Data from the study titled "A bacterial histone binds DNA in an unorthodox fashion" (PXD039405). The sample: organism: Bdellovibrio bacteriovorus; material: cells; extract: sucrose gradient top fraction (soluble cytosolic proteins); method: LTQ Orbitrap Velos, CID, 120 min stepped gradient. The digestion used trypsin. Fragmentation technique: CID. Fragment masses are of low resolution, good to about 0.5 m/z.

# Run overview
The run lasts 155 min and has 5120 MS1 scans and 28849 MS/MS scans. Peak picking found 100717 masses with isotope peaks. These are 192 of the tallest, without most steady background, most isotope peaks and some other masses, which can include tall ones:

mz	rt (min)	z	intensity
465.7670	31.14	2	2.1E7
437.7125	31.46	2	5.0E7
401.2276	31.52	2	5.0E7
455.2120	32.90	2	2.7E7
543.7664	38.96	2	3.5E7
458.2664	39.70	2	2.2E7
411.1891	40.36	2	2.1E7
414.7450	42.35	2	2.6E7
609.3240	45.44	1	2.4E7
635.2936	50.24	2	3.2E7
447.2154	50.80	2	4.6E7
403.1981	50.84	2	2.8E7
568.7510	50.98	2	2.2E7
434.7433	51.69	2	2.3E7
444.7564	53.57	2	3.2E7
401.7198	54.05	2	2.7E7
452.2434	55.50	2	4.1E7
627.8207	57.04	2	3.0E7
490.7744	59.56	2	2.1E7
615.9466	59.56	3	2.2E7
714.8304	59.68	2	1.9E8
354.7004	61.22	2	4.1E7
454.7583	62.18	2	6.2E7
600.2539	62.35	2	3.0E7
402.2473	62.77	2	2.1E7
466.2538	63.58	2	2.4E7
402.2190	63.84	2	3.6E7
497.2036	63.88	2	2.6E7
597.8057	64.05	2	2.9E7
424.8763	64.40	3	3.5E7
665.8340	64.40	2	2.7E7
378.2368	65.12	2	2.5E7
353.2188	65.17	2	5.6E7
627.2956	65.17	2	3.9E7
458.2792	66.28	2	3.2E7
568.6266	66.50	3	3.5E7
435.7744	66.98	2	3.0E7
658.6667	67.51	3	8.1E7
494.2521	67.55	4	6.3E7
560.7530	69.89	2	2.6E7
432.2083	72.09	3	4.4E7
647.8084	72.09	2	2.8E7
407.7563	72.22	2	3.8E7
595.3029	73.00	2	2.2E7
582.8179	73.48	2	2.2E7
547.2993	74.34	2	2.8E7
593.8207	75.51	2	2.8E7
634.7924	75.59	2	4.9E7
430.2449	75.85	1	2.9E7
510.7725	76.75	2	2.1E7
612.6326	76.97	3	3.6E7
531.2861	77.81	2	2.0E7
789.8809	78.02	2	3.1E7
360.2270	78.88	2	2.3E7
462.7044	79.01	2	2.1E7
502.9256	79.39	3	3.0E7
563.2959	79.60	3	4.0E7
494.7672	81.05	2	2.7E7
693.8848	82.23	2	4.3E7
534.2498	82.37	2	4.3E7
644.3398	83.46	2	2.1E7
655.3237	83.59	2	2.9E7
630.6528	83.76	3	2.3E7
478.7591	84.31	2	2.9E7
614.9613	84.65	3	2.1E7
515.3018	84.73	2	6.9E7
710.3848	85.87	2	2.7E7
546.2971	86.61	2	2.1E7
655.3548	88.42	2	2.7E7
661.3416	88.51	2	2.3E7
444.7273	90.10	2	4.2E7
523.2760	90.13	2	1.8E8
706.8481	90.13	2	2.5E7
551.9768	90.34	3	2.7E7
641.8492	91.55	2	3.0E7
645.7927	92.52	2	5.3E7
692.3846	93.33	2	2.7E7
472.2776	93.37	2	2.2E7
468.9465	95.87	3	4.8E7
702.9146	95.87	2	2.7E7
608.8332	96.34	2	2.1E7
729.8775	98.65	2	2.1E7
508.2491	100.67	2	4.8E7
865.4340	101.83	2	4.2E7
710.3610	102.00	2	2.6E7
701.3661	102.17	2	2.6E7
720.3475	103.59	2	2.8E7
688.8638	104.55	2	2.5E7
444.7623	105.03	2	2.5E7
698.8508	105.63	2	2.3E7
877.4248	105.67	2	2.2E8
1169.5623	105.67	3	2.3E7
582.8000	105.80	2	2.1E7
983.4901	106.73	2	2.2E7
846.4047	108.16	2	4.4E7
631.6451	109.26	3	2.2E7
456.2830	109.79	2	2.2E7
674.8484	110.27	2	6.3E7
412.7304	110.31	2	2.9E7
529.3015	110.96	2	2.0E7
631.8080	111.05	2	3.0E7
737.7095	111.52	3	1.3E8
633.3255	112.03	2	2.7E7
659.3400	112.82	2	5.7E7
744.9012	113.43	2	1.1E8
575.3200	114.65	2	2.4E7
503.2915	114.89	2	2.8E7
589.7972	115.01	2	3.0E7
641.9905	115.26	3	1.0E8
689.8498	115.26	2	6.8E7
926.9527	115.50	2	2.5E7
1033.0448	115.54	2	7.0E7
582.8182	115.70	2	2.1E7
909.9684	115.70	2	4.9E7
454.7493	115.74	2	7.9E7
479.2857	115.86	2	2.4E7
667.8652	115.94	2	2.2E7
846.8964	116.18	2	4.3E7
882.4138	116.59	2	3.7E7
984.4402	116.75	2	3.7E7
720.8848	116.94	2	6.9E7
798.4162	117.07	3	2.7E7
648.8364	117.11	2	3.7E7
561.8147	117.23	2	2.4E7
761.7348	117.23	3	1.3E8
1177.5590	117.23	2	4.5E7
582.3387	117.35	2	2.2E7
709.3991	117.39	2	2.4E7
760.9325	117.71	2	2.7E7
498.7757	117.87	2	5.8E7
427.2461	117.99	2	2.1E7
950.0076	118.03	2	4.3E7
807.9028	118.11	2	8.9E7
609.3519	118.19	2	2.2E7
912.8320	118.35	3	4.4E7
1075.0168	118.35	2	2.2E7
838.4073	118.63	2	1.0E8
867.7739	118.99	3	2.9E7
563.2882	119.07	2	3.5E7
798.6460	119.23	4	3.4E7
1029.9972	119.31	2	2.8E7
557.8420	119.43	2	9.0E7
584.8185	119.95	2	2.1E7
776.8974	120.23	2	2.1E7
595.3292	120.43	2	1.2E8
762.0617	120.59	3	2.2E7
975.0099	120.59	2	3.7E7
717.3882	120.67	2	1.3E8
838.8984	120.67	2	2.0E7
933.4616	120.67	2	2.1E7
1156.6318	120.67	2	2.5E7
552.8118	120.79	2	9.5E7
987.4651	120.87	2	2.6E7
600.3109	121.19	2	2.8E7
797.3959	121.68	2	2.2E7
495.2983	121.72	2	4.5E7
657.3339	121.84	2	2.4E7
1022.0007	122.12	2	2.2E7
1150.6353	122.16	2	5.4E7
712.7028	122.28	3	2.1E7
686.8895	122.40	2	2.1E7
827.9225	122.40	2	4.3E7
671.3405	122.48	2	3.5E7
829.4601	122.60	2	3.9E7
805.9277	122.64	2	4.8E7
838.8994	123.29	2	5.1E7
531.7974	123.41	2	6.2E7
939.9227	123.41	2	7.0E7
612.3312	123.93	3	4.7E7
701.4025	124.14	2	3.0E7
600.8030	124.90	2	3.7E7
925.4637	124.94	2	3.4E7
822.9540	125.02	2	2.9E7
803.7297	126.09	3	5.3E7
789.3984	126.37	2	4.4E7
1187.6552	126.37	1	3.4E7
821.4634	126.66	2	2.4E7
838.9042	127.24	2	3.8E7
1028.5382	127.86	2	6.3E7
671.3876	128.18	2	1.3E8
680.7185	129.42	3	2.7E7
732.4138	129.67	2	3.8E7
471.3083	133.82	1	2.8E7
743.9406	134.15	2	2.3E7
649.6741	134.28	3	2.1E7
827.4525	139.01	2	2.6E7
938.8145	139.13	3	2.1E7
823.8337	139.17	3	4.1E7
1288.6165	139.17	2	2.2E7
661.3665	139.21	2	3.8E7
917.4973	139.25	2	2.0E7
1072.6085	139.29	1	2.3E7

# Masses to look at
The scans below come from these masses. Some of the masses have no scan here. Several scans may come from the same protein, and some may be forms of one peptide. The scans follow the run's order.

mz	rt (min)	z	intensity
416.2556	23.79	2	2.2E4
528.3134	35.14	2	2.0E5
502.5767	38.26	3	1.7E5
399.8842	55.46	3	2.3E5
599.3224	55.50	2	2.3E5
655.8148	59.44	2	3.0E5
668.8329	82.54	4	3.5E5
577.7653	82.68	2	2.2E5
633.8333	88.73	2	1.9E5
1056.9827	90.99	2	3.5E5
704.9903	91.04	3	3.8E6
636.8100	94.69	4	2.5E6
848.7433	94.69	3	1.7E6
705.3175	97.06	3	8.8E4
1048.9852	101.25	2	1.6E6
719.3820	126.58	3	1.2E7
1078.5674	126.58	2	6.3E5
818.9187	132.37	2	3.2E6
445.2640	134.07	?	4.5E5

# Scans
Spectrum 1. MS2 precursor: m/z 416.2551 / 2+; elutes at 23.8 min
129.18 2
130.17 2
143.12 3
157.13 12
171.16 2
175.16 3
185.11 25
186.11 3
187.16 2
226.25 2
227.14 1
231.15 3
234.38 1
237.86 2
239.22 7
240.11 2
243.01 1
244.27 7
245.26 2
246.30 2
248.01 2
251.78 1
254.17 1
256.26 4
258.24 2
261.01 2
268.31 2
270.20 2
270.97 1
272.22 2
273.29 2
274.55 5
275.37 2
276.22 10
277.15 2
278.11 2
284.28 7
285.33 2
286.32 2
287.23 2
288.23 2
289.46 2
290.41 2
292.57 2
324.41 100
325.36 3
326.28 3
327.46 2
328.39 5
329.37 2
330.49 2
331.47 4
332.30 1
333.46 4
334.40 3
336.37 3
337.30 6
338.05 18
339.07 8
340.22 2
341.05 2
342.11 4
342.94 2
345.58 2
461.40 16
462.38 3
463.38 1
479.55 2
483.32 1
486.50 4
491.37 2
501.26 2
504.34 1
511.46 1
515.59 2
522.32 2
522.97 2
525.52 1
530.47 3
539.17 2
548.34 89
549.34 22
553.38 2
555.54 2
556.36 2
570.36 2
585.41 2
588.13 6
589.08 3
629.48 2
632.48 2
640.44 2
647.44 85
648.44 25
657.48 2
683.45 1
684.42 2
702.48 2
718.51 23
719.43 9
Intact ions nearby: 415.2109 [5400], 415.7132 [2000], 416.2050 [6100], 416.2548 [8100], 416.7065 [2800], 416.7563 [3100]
Marked peaks: 175.16 (y1+ +R); 276.22 (y2+ +T); 461.40 (y3+ +K(+57.02)); 548.34 (y4+ +S); 647.44 (y5+ +V); 324.41 (y5++); 718.51 (y6+ +A); 185.11 (b2+ +IA); 284.28 (b3+ +V); 640.44 (b6-NH3+); 256.26 (a3+); 157.13 (y1-H2O+ or a2+); 462.38 (y3+ isotope); 549.34 (y4+ isotope); 648.44 (y5+ isotope); 719.43 (y6+ isotope)
Sequence: IAVSK(+57.02)TR [90%]
Protein: Glyceraldehyde-3-phosphate dehydrogenase (gapdh, Q6MP20)

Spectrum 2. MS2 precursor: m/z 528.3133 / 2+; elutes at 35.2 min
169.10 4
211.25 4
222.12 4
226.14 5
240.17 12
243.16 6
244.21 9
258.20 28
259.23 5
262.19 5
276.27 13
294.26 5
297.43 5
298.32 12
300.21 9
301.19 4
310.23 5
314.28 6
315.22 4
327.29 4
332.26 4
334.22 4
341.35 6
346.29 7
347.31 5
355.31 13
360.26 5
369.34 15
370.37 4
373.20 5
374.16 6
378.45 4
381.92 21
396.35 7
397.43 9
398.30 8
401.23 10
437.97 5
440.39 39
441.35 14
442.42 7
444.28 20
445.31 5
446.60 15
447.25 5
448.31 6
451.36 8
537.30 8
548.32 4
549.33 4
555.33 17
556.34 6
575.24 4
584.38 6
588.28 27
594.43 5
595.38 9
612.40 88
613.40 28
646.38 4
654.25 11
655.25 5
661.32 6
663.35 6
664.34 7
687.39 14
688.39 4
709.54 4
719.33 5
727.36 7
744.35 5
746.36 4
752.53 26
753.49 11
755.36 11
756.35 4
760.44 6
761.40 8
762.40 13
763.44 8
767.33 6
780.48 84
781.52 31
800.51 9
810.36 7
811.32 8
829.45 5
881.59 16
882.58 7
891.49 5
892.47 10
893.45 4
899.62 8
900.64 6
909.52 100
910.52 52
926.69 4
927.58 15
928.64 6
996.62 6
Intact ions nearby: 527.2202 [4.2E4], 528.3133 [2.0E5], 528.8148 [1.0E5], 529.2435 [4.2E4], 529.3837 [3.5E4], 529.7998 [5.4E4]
Marked peaks: 276.27 (y2+ +EK); 444.28 (y4+ +PA); 588.28 (y6+ +SG); 687.39 (y7+ +V); 800.51 (y8+ +L); 401.23 (y8++); 899.62 (y9+ +V); 369.34 (b3+ +RVL); 555.33 (b5+ +VS); 612.40 (b6+ +G); 709.54 (b7+ +P); 355.31 (b7++); 780.48 (b8+ +A); 909.52 (b9+ +E); 258.20 (y2-H2O+); 451.36 (b4-NH3+); 537.30 (b5-H2O+); 594.43 (b6-H2O+); 595.38 (b6-NH3+); 762.40 (b8-H2O+); 891.49 (b9-H2O+); 892.47 (b9-NH3+); 341.35 (a3+); 440.39 (a4+); 752.53 (a8+); 881.59 (y9-H2O+ or a9+); 370.37 (b3+ isotope); 445.31 (y4+ isotope); 556.34 (b5+ isotope); 613.40 (b6+ isotope); 688.39 (y7+ isotope); 781.52 (b8+ isotope); 893.45 (b9-NH3+ isotope); 910.52 (b9+ isotope)
Sequence: RVLVSGPAEK [99%]
Protein: Glyceraldehyde-3-phosphate dehydrogenase (gapdh, Q6MP20)

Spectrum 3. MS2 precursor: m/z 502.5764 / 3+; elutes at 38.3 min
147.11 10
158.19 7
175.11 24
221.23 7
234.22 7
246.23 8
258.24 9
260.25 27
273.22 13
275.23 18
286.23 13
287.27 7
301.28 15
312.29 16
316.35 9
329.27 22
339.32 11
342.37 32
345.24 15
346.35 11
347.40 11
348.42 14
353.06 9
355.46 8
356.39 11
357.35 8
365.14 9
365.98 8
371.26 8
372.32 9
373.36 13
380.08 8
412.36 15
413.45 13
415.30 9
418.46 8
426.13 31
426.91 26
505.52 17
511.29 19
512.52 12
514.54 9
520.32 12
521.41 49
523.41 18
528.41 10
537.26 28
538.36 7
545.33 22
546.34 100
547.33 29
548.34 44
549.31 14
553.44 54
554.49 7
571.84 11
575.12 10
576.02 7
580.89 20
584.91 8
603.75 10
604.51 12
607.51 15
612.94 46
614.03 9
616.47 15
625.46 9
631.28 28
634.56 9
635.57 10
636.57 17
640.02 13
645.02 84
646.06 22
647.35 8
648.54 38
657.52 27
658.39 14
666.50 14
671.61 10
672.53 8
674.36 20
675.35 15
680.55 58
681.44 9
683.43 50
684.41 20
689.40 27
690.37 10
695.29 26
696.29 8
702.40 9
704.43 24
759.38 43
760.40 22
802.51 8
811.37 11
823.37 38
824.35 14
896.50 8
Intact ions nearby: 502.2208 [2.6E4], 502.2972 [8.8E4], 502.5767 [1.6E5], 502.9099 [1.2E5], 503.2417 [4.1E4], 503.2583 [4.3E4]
Marked peaks: 147.11 (y1+ +K); 275.23 (y3+ +GA); 546.34 (y6+ +ISA); 683.43 (y7+ +H); 342.37 (y7++); 811.37 (y8+ +Q); 553.44 (y10++ +FM(+15.99)); 286.23 (b2+ +RE); 548.34 (b4+ +DF); 695.29 (b5+ +M(+15.99)); 348.42 (b5++); 823.37 (b6+ +Q); 412.36 (b6++); 537.26 (b8++ +HI); 580.89 (b9++ +S); 616.47 (b10++ +A); 645.02 (b11++ +G); 680.55 (b12++ +A); 415.30 (y5-H2O+); 547.33 (y6+ isotope); 549.31 (b4+ isotope); 684.41 (y7+ isotope); 696.29 (b5+ isotope); 824.35 (b6+ isotope)
Sequence: REDFM(+15.99)QHISAGAK [99%]
Protein: Glyceraldehyde-3-phosphate dehydrogenase (gapdh, Q6MP20)

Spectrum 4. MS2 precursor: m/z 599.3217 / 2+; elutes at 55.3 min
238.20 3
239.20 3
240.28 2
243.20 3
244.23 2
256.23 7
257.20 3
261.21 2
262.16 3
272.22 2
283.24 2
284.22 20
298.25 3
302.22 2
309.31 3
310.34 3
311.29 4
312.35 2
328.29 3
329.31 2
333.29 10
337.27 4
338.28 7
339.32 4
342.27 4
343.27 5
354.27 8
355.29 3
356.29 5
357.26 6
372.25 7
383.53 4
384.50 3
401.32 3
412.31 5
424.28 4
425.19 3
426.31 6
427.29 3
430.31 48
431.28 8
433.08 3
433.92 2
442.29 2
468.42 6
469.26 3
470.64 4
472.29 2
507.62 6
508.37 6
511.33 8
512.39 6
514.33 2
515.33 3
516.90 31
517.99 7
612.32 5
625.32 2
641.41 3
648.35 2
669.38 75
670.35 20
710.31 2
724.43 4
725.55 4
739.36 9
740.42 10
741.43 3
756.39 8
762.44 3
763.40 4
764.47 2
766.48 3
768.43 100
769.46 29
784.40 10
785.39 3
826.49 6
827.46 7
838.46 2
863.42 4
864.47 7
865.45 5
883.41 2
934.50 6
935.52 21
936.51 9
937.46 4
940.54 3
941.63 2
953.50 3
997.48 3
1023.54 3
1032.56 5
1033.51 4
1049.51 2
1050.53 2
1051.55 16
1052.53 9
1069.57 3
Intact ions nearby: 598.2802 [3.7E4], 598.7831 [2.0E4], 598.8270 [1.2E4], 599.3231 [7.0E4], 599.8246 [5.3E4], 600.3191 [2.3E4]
Marked peaks: 333.29 (y2+ +WK); 430.31 (y3+ +P); 826.49 (y7+); 940.54 (y8+ +N); 372.25 (b3+ +TRN); 669.38 (b6+ +PAE); 768.43 (b7+ +V); 1051.55 (b9+ +PW); 412.31 (y3-H2O+); 511.33 (y4-H2O+); 354.27 (b3-H2O+); 740.42 (a7+); 431.28 (y3+ isotope); 670.35 (b6+ isotope); 769.46 (b7+ isotope); 941.63 (y8+ isotope); 1052.53 (b9+ isotope)
Sequence: TRNPAEVPWK [99%]
Protein: Glyceraldehyde-3-phosphate dehydrogenase (gapdh, Q6MP20)

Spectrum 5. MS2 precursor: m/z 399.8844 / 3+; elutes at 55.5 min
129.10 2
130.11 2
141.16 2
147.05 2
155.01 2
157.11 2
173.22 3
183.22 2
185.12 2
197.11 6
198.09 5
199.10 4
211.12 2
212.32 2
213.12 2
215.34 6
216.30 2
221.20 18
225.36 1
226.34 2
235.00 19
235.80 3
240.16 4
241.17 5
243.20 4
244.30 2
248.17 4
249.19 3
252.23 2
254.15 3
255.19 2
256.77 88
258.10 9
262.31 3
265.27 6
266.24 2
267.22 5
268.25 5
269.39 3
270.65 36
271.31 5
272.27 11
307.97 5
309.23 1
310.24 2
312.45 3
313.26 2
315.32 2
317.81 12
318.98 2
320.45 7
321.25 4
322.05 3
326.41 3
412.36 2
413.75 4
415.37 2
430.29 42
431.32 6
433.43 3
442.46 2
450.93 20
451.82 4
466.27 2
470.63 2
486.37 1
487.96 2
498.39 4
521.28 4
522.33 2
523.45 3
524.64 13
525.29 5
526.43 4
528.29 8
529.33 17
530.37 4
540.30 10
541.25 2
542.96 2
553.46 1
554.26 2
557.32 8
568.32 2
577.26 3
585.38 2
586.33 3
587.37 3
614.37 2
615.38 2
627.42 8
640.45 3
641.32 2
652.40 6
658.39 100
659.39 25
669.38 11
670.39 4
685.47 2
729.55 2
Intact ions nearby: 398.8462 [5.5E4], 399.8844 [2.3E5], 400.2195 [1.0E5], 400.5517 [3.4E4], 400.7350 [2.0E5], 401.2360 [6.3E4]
Marked peaks: 430.29 (y3+ +PWK); 529.33 (y4+ +V); 658.39 (y5+ +E); 413.75 (y7++ +PA); 258.10 (b2+ +TR); 540.30 (b5+ +NPA); 270.65 (b5++); 669.38 (b6+ +E); 240.16 (b2-H2O+); 241.17 (b2-NH3+); 431.32 (y3+ isotope); 530.37 (y4+ isotope); 541.25 (b5+ isotope); 659.39 (y5+ isotope); 670.39 (b6+ isotope)
Sequence: TRNPAEVPWK [99%]
Protein: Glyceraldehyde-3-phosphate dehydrogenase (gapdh, Q6MP20)

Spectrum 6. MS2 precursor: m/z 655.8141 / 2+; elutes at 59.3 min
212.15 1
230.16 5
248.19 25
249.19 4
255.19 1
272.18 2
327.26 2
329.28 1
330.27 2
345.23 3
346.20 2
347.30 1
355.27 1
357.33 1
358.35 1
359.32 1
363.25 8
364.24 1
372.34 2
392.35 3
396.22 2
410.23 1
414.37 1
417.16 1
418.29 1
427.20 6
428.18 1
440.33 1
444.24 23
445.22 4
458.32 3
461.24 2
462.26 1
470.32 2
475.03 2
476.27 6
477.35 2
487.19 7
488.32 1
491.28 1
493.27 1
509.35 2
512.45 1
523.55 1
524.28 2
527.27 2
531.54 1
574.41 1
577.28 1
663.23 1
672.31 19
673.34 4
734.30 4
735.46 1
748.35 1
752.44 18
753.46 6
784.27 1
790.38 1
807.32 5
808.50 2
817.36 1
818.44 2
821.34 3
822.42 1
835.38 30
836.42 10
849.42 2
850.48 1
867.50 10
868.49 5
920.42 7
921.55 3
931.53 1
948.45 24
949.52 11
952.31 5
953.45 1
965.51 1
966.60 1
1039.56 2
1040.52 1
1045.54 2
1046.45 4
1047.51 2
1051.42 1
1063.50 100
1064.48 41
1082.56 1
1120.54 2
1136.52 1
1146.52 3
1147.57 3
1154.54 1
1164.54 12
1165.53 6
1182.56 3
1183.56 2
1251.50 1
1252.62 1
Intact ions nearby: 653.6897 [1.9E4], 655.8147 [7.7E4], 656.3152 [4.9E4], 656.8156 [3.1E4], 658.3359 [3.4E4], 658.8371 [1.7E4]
Marked peaks: 248.19 (y2+ +TK); 363.25 (y3+ +D); 476.27 (y4+ +L); 752.44 (y6+ +IY); 867.50 (y7+ +D); 1039.56 (y9+ +GD); 272.18 (b2+ +RD); 444.24 (b4+ +GD); 672.31 (b6+ +DI); 835.38 (b7+ +Y); 948.45 (b8+ +L); 1063.50 (b9+ +D); 1164.54 (b10+ +T); 230.16 (y2-H2O+); 345.23 (y3-H2O+); 458.32 (y4-H2O+); 427.20 (b4-NH3+); 1045.54 (b9-H2O+); 1046.45 (b9-NH3+); 1146.52 (b10-H2O+); 807.32 (a7+); 920.42 (a8+); 364.24 (y3+ isotope); 428.18 (b4-NH3+ isotope); 445.22 (b4+ isotope); 477.35 (y4+ isotope); 673.34 (b6+ isotope); 753.46 (y6+ isotope); 836.42 (b7+ isotope); 868.49 (y7+ isotope); 949.52 (b8+ isotope); 1040.52 (y9+ isotope); 1047.51 (b9-NH3+ isotope); 1064.48 (b9+ isotope); 1165.53 (b10+ isotope)
Sequence: RDGDDIYLDTK [99%]
Protein: DUF366 domain-containing protein (Bd2230, Q6MKZ6)

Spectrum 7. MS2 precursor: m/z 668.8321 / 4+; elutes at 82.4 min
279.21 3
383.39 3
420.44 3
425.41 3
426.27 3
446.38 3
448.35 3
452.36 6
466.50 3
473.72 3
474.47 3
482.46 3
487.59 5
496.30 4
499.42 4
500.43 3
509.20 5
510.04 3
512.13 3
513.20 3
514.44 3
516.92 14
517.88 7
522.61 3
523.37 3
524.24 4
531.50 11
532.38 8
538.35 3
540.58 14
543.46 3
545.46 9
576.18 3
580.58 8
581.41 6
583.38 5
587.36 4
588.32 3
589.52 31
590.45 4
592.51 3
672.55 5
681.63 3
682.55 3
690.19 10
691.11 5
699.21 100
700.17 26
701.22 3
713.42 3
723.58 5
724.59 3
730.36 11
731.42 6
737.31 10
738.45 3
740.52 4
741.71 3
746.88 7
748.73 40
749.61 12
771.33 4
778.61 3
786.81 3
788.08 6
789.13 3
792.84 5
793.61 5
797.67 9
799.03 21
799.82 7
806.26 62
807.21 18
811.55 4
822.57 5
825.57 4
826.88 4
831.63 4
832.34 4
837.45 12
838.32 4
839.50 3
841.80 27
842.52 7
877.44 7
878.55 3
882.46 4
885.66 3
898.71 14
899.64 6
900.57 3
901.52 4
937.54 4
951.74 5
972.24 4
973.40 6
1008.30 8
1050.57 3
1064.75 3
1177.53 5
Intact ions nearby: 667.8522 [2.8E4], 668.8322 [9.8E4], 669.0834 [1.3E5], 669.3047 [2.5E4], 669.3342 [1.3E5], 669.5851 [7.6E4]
Marked peaks: 446.38 (y4+); 545.46 (y5+ +V); 540.58 (y10++); 699.21 (y13++ +STE); 748.73 (y14++ +V); 806.26 (y15++ +D); 841.80 (y16++ +A); 898.71 (y17++ +N); 799.03 (y23+++); 279.21 (b2+ +YD); 730.36 (b7+); 877.44 (b8+ +F); 1177.53 (b11+ +NAD); 589.52 (b11++); 690.19 (y13-H2O++); 731.42 (b7+ isotope); 878.55 (b8+ isotope)
Sequence: YDSAHGVFNADVSTEGHNLIVNGKK [99%]
Protein: Glyceraldehyde-3-phosphate dehydrogenase (gapdh, Q6MP20)

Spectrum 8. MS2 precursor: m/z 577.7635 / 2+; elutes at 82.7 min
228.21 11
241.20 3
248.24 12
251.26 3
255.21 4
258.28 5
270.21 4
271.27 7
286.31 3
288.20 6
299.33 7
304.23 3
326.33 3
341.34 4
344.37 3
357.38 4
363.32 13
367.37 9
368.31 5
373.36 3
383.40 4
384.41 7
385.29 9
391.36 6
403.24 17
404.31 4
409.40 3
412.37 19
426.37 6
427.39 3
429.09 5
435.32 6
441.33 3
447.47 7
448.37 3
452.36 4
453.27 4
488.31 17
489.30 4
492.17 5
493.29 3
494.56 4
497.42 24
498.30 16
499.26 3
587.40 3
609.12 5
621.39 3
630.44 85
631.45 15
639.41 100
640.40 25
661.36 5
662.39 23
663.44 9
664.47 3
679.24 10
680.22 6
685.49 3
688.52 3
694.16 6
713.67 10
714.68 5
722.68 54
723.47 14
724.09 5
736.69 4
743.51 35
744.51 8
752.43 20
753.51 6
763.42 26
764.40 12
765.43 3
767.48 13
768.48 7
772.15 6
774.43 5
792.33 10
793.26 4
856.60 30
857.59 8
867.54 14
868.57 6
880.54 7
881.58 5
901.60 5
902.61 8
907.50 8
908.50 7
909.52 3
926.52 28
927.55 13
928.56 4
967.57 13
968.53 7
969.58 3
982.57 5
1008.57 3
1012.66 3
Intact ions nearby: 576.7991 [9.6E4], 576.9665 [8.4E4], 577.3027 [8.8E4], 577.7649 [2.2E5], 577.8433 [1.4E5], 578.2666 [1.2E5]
Compared with scan 6, this peptide measures about 156.10 Da lighter. The peaks in common include that scan's y2+, y3+, y6+ and y7+. Shifted by that mass: that scan's b4+ to 288.20 (b3+ here), b7+ to 679.24 (b6+ here), b8+ to 792.33 (b7+ here), b9+ to 907.50 (b8+ here), b10+ to 1008.57 (b9+ here).
Marked peaks: 248.24 (y2+ +TK); 363.32 (y3+ +D); 639.41 (y5+ +YL); 752.43 (y6+ +I); 867.54 (y7+ +D); 982.57 (y8+ +D); 288.20 (b3+ +DGD); 403.24 (b4+ +D); 679.24 (b6+ +IY); 792.33 (b7+ +L); 907.50 (b8+ +D); 1008.57 (b9+ +T); 621.39 (y5-H2O+); 270.21 (b3-H2O+); 385.29 (b4-H2O+); 661.36 (b6-H2O+); 774.43 (b7-H2O+); 488.31 (a5+); 404.31 (b4+ isotope); 640.40 (y5+ isotope); 753.51 (y6+ isotope); 793.26 (b7+ isotope); 868.57 (y7+ isotope)
Sequence: DGDDIYLDTK [99%]
Protein: DUF366 domain-containing protein (Bd2230, Q6MKZ6)

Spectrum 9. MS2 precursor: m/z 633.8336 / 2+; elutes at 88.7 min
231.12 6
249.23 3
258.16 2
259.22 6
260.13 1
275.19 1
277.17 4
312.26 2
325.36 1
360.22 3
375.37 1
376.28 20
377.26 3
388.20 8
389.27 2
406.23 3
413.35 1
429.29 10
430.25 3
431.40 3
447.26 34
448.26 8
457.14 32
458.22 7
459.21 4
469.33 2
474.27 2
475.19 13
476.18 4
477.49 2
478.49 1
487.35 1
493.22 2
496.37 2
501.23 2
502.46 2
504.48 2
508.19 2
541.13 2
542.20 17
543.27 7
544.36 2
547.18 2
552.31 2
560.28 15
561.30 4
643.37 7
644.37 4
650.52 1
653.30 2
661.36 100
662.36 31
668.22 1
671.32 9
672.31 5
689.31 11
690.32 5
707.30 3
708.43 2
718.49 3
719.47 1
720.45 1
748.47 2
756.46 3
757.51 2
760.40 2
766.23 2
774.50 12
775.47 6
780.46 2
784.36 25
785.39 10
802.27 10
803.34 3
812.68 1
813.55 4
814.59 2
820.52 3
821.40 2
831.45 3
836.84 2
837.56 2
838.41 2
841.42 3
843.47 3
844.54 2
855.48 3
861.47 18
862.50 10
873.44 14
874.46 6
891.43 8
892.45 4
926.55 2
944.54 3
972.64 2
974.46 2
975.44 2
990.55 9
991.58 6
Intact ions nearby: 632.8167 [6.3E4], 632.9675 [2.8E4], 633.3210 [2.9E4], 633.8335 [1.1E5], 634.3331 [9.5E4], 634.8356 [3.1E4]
Marked peaks: 376.28 (y3+ +TQK); 447.26 (y4+ +A); 560.28 (y5+ +I); 661.36 (y6+ +T); 774.50 (y7+ +I); 861.47 (y8+ +S); 990.55 (y9+ +E); 277.17 (b2+ +EF); 406.23 (b3+ +E); 493.22 (b4+ +S); 707.30 (b6+ +IT); 820.52 (b7+ +I); 891.43 (b8+ +A); 429.29 (y4-H2O+); 643.37 (y6-H2O+); 756.46 (y7-H2O+); 843.47 (y8-H2O+); 475.19 (b4-H2O+); 689.31 (b6-H2O+); 873.44 (b8-H2O+); 974.46 (b9-H2O+); 377.26 (y3+ isotope); 448.26 (y4+ isotope); 561.30 (y5+ isotope); 662.36 (y6+ isotope); 690.32 (b6-H2O+ isotope); 775.47 (y7+ isotope); 821.40 (b7+ isotope); 862.50 (y8+ isotope); 874.46 (b8-H2O+ isotope); 892.45 (b8+ isotope); 975.44 (b9-H2O+ isotope); 991.58 (y9+ isotope)
Sequence: EFESITIATQK [99%]
Protein: DUF366 domain-containing protein (Bd2230, Q6MKZ6)

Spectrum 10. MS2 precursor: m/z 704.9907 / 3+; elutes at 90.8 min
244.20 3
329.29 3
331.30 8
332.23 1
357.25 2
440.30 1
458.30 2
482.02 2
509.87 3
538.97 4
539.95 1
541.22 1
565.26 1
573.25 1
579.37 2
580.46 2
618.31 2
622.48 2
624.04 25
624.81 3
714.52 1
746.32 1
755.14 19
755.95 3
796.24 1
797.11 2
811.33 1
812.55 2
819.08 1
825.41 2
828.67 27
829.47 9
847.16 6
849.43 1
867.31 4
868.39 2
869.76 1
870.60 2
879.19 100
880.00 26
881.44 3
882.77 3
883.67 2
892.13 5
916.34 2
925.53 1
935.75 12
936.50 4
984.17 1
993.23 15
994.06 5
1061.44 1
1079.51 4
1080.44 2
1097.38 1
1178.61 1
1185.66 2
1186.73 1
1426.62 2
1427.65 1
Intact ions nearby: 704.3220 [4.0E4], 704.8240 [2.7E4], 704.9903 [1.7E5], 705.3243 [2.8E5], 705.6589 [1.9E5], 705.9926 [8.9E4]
Marked peaks: 331.30 (y3+ +PSK); 482.02 (y8++); 538.97 (y9++ +N); 624.04 (y11++ +GI); 755.14 (y13++ +VY); 828.67 (y14++ +M(+15.99)); 879.19 (y15++ +T); 935.75 (y16++ +I); 993.23 (y17++ +D); 244.20 (b3+ +GAD); 357.25 (b4+ +I); 867.31 (b8+); 892.13 (b16++); 329.29 (a4+); 868.39 (b8+ isotope)
Sequence: GADITM(+15.99)VYGINHESYDPSK [50%] / GADLTM(+15.99)VYGINHESYDPSK [50%]
Protein: Glyceraldehyde-3-phosphate dehydrogenase (gapdh, Q6MP20)

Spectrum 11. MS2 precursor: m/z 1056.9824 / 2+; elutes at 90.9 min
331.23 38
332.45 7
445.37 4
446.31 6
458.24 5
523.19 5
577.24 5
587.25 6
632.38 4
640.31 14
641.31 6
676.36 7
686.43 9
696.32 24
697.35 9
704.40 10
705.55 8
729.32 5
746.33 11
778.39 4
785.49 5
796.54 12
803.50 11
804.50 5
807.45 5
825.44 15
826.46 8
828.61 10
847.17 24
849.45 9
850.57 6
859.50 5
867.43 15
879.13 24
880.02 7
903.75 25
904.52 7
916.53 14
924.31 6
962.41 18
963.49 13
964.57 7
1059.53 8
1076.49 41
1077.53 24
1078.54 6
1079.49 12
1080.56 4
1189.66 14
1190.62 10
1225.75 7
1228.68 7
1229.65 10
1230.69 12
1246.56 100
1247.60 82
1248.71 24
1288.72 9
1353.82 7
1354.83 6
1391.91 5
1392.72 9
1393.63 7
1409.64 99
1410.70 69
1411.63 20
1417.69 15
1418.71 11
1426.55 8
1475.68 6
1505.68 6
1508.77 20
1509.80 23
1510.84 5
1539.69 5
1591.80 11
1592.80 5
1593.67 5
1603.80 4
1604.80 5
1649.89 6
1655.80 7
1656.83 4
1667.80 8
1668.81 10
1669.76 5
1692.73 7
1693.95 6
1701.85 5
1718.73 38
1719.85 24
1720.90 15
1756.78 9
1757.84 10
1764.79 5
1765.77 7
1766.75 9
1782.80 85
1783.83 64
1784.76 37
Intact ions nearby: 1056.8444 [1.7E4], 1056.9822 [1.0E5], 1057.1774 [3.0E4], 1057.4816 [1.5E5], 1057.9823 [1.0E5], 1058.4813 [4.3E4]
Marked peaks: 331.23 (y3+ +PSK); 446.31 (y4+ +D); 696.32 (y6+ +SY); 825.44 (y7+ +E); 962.41 (y8+ +H); 1076.49 (y9+ +N); 1189.66 (y10+ +I); 1246.56 (y11+ +G); 1409.64 (y12+ +Y); 1508.77 (y13+ +V); 1655.80 (y14+ +M(+15.99)); 828.61 (y14++); 1756.78 (y15+ +T); 879.13 (y15++); 458.24 (b5+); 704.40 (b7+ +M(+15.99)V); 867.43 (b8+ +Y); 924.31 (b9+ +G); 1288.72 (b12+ +INH); 1417.69 (b13+ +E); 1667.80 (b15+ +SY); 1782.80 (b16+ +D); 807.45 (y7-H2O+); 1059.53 (y9-NH3+); 1228.68 (y11-H2O+); 1229.65 (y11-NH3+); 1392.72 (y12-NH3+); 587.25 (b6-H2O+); 686.43 (b7-H2O+); 849.45 (b8-H2O+); 1649.89 (b15-H2O+); 1764.79 (b16-H2O+); 1765.77 (b16-NH3+); 577.24 (a6+); 676.36 (a7+); 697.35 (y6+ isotope); 826.46 (y7+ isotope); 850.57 (b8-H2O+ isotope); 963.49 (y8+ isotope); 1077.53 (y9+ isotope); 1190.62 (y10+ isotope); 1247.60 (y11+ isotope); 1393.63 (y12-NH3+ isotope); 1410.70 (y12+ isotope); 1418.71 (b13+ isotope); 1509.80 (y13+ isotope); 1656.83 (y14+ isotope); 1668.81 (b15+ isotope); 1757.84 (y15+ isotope); 1766.75 (b16-NH3+ isotope); 1783.83 (b16+ isotope)
Sequence: GADITM(+15.99)VYGINHESYDPSK [50%] / GADLTM(+15.99)VYGINHESYDPSK [50%]
Protein: Glyceraldehyde-3-phosphate dehydrogenase (gapdh, Q6MP20)

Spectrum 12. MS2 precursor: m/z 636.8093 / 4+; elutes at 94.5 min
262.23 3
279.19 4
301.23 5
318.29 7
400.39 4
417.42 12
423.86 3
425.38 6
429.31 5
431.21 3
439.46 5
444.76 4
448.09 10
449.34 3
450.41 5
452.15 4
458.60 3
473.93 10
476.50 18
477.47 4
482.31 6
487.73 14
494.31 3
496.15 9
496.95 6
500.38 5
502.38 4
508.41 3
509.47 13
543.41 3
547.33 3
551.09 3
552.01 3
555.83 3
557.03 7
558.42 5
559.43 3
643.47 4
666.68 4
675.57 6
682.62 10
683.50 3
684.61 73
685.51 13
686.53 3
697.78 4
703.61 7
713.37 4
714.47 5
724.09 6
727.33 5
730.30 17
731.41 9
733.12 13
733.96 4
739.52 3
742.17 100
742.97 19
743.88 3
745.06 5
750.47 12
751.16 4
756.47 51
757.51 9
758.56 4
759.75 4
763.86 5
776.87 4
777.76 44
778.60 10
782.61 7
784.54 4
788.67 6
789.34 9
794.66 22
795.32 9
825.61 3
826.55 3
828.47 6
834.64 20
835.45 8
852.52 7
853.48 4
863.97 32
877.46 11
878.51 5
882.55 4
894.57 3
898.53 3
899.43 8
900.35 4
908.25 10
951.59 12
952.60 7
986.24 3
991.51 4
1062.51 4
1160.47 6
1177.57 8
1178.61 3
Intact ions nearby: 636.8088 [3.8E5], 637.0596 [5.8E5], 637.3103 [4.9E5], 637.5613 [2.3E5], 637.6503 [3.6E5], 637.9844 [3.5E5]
Relative to scan 7, the neutral mass is about 128.09 Da lighter. Shared peaks include that scan's b2+, b7+, b8+ and b11+. Shifted by that mass, divided by the ion's charge: that scan's y4+ to 318.29 (y3+ here), y5+ to 417.42 (y4+ here), y10++ to 476.50 (y9++ here), y14++ to 684.61 (y13++ here), y15++ to 742.17 (y14++ here).
Marked peaks: 318.29 (y3+ +NGK); 417.42 (y4+ +V); 643.47 (y6+ +LI); 757.51 (y7+ +N); 448.09 (y8++ +H); 951.59 (y9+ +G); 476.50 (y9++); 684.61 (y13++); 742.17 (y14++ +D); 777.76 (y15++ +A); 834.64 (y16++ +N); 908.25 (y17++ +F); 756.47 (y22+++); 279.19 (b2+ +YD); 730.30 (b7+); 877.46 (b8+ +F); 991.51 (b9+ +N); 496.15 (b9++); 1062.51 (b10+ +A); 1177.57 (b11+ +D); 682.62 (b13++ +VS); 301.23 (y3-NH3+); 739.52 (y7-H2O+); 1160.47 (b11-NH3+); 733.12 (b14++ or y14-H2O++); 731.41 (b7+ isotope); 758.56 (y7+ isotope); 878.51 (b8+ isotope); 952.60 (y9+ isotope); 1178.61 (b11+ isotope)
Sequence: YDSAHGVFNADVSTEGHNLIVNGK [99%]
Protein: Glyceraldehyde-3-phosphate dehydrogenase (gapdh, Q6MP20)

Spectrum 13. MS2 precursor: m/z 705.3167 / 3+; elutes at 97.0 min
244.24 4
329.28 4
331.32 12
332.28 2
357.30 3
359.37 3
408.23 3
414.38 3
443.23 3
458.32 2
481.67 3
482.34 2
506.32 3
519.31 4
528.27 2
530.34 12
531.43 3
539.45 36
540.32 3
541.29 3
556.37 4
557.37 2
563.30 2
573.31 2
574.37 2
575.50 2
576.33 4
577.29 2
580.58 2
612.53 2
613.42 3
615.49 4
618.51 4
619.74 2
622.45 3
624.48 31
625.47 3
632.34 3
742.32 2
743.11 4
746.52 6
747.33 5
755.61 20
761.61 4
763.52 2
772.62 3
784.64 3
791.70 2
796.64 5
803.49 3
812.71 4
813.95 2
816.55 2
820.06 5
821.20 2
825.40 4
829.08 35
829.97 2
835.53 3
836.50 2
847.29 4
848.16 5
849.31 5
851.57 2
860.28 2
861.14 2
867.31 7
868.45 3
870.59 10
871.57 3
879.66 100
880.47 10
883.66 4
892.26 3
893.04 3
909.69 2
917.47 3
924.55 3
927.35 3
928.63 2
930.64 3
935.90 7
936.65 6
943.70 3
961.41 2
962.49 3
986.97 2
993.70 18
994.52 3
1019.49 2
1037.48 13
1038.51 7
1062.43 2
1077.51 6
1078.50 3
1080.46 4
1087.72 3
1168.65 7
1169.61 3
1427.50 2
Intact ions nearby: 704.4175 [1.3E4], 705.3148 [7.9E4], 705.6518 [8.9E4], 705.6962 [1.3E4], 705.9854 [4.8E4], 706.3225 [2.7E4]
Marked peaks: 331.32 (y3+ +PSK); 825.40 (y7+); 962.49 (y8+ +H); 1077.51 (y9+ +N(+0.98)); 539.45 (y9++); 624.48 (y11++ +GI); 755.61 (y13++ +VY); 829.08 (y14++ +M(+15.99)); 879.66 (y15++ +T); 993.70 (y17++ +DI); 244.24 (b3+ +GAD); 357.30 (b4+ +I); 458.32 (b5+ +T); 867.31 (b8+ +M(+15.99)VY); 924.55 (b9+ +G); 1037.48 (b10+ +I); 530.34 (y9-H2O++); 870.59 (y15-H2O++); 868.45 (b8+ isotope); 1038.51 (b10+ isotope); 1078.50 (y9+ isotope)
Sequence: GADITM(+15.99)VYGIN(+0.98)HESYDPSK [85%] / GADLTM(+15.99)VYGIN(+0.98)HESYDPSK [10%]
Protein: Glyceraldehyde-3-phosphate dehydrogenase (gapdh, Q6MP20)

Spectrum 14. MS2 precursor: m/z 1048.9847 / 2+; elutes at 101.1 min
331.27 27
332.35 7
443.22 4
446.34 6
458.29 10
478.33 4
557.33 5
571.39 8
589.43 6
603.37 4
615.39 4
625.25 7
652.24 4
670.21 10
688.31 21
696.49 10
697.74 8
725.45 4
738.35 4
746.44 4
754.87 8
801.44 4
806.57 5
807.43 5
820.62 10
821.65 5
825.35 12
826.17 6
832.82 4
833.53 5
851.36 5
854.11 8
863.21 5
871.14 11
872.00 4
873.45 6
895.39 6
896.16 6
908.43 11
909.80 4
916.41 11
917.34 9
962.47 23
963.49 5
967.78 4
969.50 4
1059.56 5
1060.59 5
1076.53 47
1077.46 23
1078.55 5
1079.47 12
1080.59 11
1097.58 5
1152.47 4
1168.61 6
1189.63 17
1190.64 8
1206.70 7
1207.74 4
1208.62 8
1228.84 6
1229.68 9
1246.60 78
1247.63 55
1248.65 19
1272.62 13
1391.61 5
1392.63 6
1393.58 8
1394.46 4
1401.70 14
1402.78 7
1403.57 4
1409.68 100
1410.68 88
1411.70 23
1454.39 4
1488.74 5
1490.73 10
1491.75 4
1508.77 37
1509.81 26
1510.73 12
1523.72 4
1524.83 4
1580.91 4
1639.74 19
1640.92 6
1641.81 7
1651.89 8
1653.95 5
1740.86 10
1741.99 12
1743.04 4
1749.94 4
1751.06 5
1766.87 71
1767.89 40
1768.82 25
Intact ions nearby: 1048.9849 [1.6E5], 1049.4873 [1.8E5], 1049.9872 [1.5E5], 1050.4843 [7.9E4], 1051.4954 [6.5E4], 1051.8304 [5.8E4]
Marked peaks: 331.27 (y3+ +PSK); 446.34 (y4+ +D); 825.35 (y7+ +ESY); 962.47 (y8+ +H); 1076.53 (y9+ +N); 1189.63 (y10+ +I); 1246.60 (y11+ +G); 1409.68 (y12+ +Y); 1508.77 (y13+ +V); 754.87 (y13++); 1639.74 (y14+ +M); 820.62 (y14++); 1740.86 (y15+ +T); 871.14 (y15++); 458.29 (b5+); 589.43 (b6+ +M); 688.31 (b7+ +V); 851.36 (b8+ +Y); 908.43 (b9+ +G); 1272.62 (b12+ +INH); 1401.70 (b13+ +E); 1488.74 (b14+ +S); 1651.89 (b15+ +Y); 1766.87 (b16+ +D); 807.43 (y7-H2O+); 1059.56 (y9-NH3+); 1229.68 (y11-NH3+); 1391.61 (y12-H2O+); 1392.63 (y12-NH3+); 1490.73 (y13-H2O+); 571.39 (b6-H2O+); 833.53 (b8-H2O+); 696.49 (y6+ or y12-H2O++); 826.17 (y7+ isotope); 963.49 (y8+ isotope); 1077.46 (y9+ isotope); 1190.64 (y10+ isotope); 1247.63 (y11+ isotope); 1402.78 (b13+ isotope); 1410.68 (y12+ isotope); 1509.81 (y13+ isotope); 1640.92 (y14+ isotope); 1741.99 (y15+ isotope); 1767.89 (b16+ isotope)
Sequence: GADITMVYGINHESYDPSK [50%] / GADLTMVYGINHESYDPSK [50%]
Protein: Glyceraldehyde-3-phosphate dehydrogenase (gapdh, Q6MP20)

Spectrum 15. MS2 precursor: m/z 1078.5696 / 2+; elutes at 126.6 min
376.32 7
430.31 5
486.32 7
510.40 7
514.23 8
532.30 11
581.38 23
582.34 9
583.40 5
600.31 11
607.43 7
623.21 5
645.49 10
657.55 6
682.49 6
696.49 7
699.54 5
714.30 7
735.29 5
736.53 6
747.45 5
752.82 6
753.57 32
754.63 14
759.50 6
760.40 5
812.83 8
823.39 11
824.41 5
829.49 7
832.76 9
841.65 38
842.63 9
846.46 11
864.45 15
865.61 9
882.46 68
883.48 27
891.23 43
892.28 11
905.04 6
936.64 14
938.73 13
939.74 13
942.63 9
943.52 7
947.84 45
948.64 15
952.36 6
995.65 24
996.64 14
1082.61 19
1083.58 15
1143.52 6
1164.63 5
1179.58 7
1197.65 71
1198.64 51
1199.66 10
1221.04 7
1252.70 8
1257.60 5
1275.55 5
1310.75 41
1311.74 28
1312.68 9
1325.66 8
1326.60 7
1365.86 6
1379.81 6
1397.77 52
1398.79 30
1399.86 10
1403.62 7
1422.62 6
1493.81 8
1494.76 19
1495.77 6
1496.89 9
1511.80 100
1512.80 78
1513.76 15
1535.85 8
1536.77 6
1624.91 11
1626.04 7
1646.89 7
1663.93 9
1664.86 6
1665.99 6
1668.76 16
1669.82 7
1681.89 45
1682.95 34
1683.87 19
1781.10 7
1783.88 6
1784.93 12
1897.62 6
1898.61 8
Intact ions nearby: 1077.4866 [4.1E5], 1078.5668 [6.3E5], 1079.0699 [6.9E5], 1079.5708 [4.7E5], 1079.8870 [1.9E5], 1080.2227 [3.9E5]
Marked peaks: 510.40 (y4+); 581.38 (y5+ +A); 696.49 (y6+ +D); 753.57 (y7+ +G); 882.46 (y8+ +E); 995.65 (y9+ +I); 1082.61 (y10+ +S); 1197.65 (y11+ +D); 1310.75 (y12+ +L); 1397.77 (y13+ +S); 699.54 (y13++); 1511.80 (y14+ +N); 1624.91 (y15+ +I); 1681.89 (y16+ +G); 841.65 (y16++); 1781.10 (y17+ +V); 891.23 (y17++); 947.84 (y18++ +I); 376.32 (b3+ +FDI); 532.30 (b5+ +VG); 645.49 (b6+ +I); 759.50 (b7+ +N); 846.46 (b8+ +S); 1403.62 (b13+); 1646.89 (b16+ +GDA); 1783.88 (b17+ +H); 736.53 (y7-NH3+); 864.45 (y8-H2O+); 1179.58 (y11-H2O+); 1379.81 (y13-H2O+); 1493.81 (y14-H2O+); 1494.76 (y14-NH3+); 747.45 (y14-H2O++); 1663.93 (y16-H2O+); 938.73 (y18-H2O++); 514.23 (b5-H2O+); 829.49 (b8-NH3+); 942.63 (b9-NH3+); 1143.52 (b11-H2O+); 1257.60 (b12-NH3+); 582.34 (y5+ isotope); 754.63 (y7+ isotope); 865.61 (y8-H2O+ isotope); 883.48 (y8+ isotope); 996.64 (y9+ isotope); 1083.58 (y10+ isotope); 1198.64 (y11+ isotope); 1311.74 (y12+ isotope); 1398.79 (y13+ isotope); 1495.77 (y14-NH3+ isotope); 1512.80 (y14+ isotope); 1626.04 (y15+ isotope); 1682.95 (y16+ isotope)
Sequence: FDIVGINSLDSIEGDAHLLK [99%]
Protein: Glyceraldehyde-3-phosphate dehydrogenase (gapdh, Q6MP20)

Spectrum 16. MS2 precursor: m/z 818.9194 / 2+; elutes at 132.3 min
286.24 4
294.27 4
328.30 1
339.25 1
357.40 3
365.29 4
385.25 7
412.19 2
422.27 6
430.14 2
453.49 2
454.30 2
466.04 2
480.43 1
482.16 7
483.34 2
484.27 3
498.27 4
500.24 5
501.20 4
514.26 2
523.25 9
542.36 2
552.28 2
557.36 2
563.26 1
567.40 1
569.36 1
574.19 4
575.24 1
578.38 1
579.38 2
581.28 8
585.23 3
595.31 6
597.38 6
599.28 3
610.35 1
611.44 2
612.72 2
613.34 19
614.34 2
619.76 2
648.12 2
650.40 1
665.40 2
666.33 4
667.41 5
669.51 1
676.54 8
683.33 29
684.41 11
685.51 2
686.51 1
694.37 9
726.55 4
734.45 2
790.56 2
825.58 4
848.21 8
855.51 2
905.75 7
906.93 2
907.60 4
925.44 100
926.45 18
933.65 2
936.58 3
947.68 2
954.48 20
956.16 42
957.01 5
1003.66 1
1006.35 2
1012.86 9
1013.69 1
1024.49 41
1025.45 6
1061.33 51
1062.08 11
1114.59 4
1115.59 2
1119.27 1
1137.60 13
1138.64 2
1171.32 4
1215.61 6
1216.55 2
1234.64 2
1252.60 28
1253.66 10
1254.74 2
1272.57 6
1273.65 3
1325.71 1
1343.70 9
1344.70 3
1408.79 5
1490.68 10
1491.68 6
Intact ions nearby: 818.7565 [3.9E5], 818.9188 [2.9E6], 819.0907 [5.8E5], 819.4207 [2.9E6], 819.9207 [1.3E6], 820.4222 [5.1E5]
Marked peaks: 294.27 (y2+ +FK); 365.29 (y3+ +A); 422.27 (y4+ +G); 523.25 (y5+ +T); 683.33 (y6+ +C(+57.02)); 925.44 (y8+ +LE); 1024.49 (y9+ +V); 1137.60 (y10+ +L); 1252.60 (y11+ +D); 676.54 (y12++ +V); 1408.79 (y13+ +G); 286.24 (b3+ +DLG); 385.25 (b4+ +V); 500.24 (b5+ +D); 613.34 (b6+ +L); 825.58 (b8+ +VL); 954.48 (b9+ +E); 1114.59 (b10+ +C(+57.02)); 1215.61 (b11+ +T); 1272.57 (b12+ +G); 1343.70 (b13+ +A); 1490.68 (b14+ +F); 666.33 (y6-NH3+); 482.16 (b5-H2O+); 595.31 (b6-H2O+); 694.37 (b7-H2O+); 936.58 (b9-H2O+); 585.23 (a6+); 483.34 (b5-H2O+ isotope); 614.34 (b6+ isotope); 684.41 (y6+ isotope); 926.45 (y8+ isotope); 1025.45 (y9+ isotope); 1115.59 (b10+ isotope); 1138.64 (y10+ isotope); 1216.55 (b11+ isotope); 1253.66 (y11+ isotope); 1273.65 (b12+ isotope); 1344.70 (b13+ isotope); 1491.68 (b14+ isotope)
Sequence: DLGVDLVLEC(+57.02)TGAFK [99%]
Protein: Glyceraldehyde-3-phosphate dehydrogenase (gapdh, Q6MP20)

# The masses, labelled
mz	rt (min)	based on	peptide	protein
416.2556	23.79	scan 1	IAVSK(+57.02)TR	gapdh
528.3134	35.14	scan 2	RVLVSGPAEK	gapdh
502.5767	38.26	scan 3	REDFM(+15.99)QHISAGAK	gapdh
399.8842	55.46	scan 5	TRNPAEVPWK	gapdh
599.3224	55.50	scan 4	TRNPAEVPWK	gapdh
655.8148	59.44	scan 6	RDGDDIYLDTK	DUF366 domain-containing protein (Q6MKZ6)
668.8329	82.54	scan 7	YDSAHGVFNADVSTEGHNLIVNGKK	gapdh
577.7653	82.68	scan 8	DGDDIYLDTK	DUF366 domain-containing protein (Q6MKZ6)
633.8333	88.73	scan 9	EFESITIATQK	DUF366 domain-containing protein (Q6MKZ6)
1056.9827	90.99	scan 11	GADITM(+15.99)VYGINHESYDPSK (I or L uncertain)	gapdh
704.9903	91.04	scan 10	GADITM(+15.99)VYGINHESYDPSK (I or L uncertain)	gapdh
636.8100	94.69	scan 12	YDSAHGVFNADVSTEGHNLIVNGK	gapdh
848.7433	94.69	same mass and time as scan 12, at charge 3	YDSAHGVFNADVSTEGHNLIVNGK	gapdh
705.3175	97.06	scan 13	GADITM(+15.99)VYGIN(+0.98)HESYDPSK	gapdh
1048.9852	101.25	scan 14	GADITMVYGINHESYDPSK (I or L uncertain)	gapdh
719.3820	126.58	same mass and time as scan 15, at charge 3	FDIVGINSLDSIEGDAHLLK	gapdh
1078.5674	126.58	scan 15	FDIVGINSLDSIEGDAHLLK	gapdh
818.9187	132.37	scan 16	DLGVDLVLEC(+57.02)TGAFK	gapdh
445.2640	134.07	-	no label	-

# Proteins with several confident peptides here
- Scans 1, 2, 3, 4, 5, 7, 10, 11, 12, 13, 14, 15 and 16: 9 peptides of Glyceraldehyde-3-phosphate dehydrogenase (gapdh, Q6MP20). These scans cover residues 26-100 and 102-143 of its 335 residues.
- Scans 6, 8 and 9: 3 peptides of DUF366 domain-containing protein (Bd2230, Q6MKZ6). These scans cover residues 111-121 and 176-186 of its 191 residues.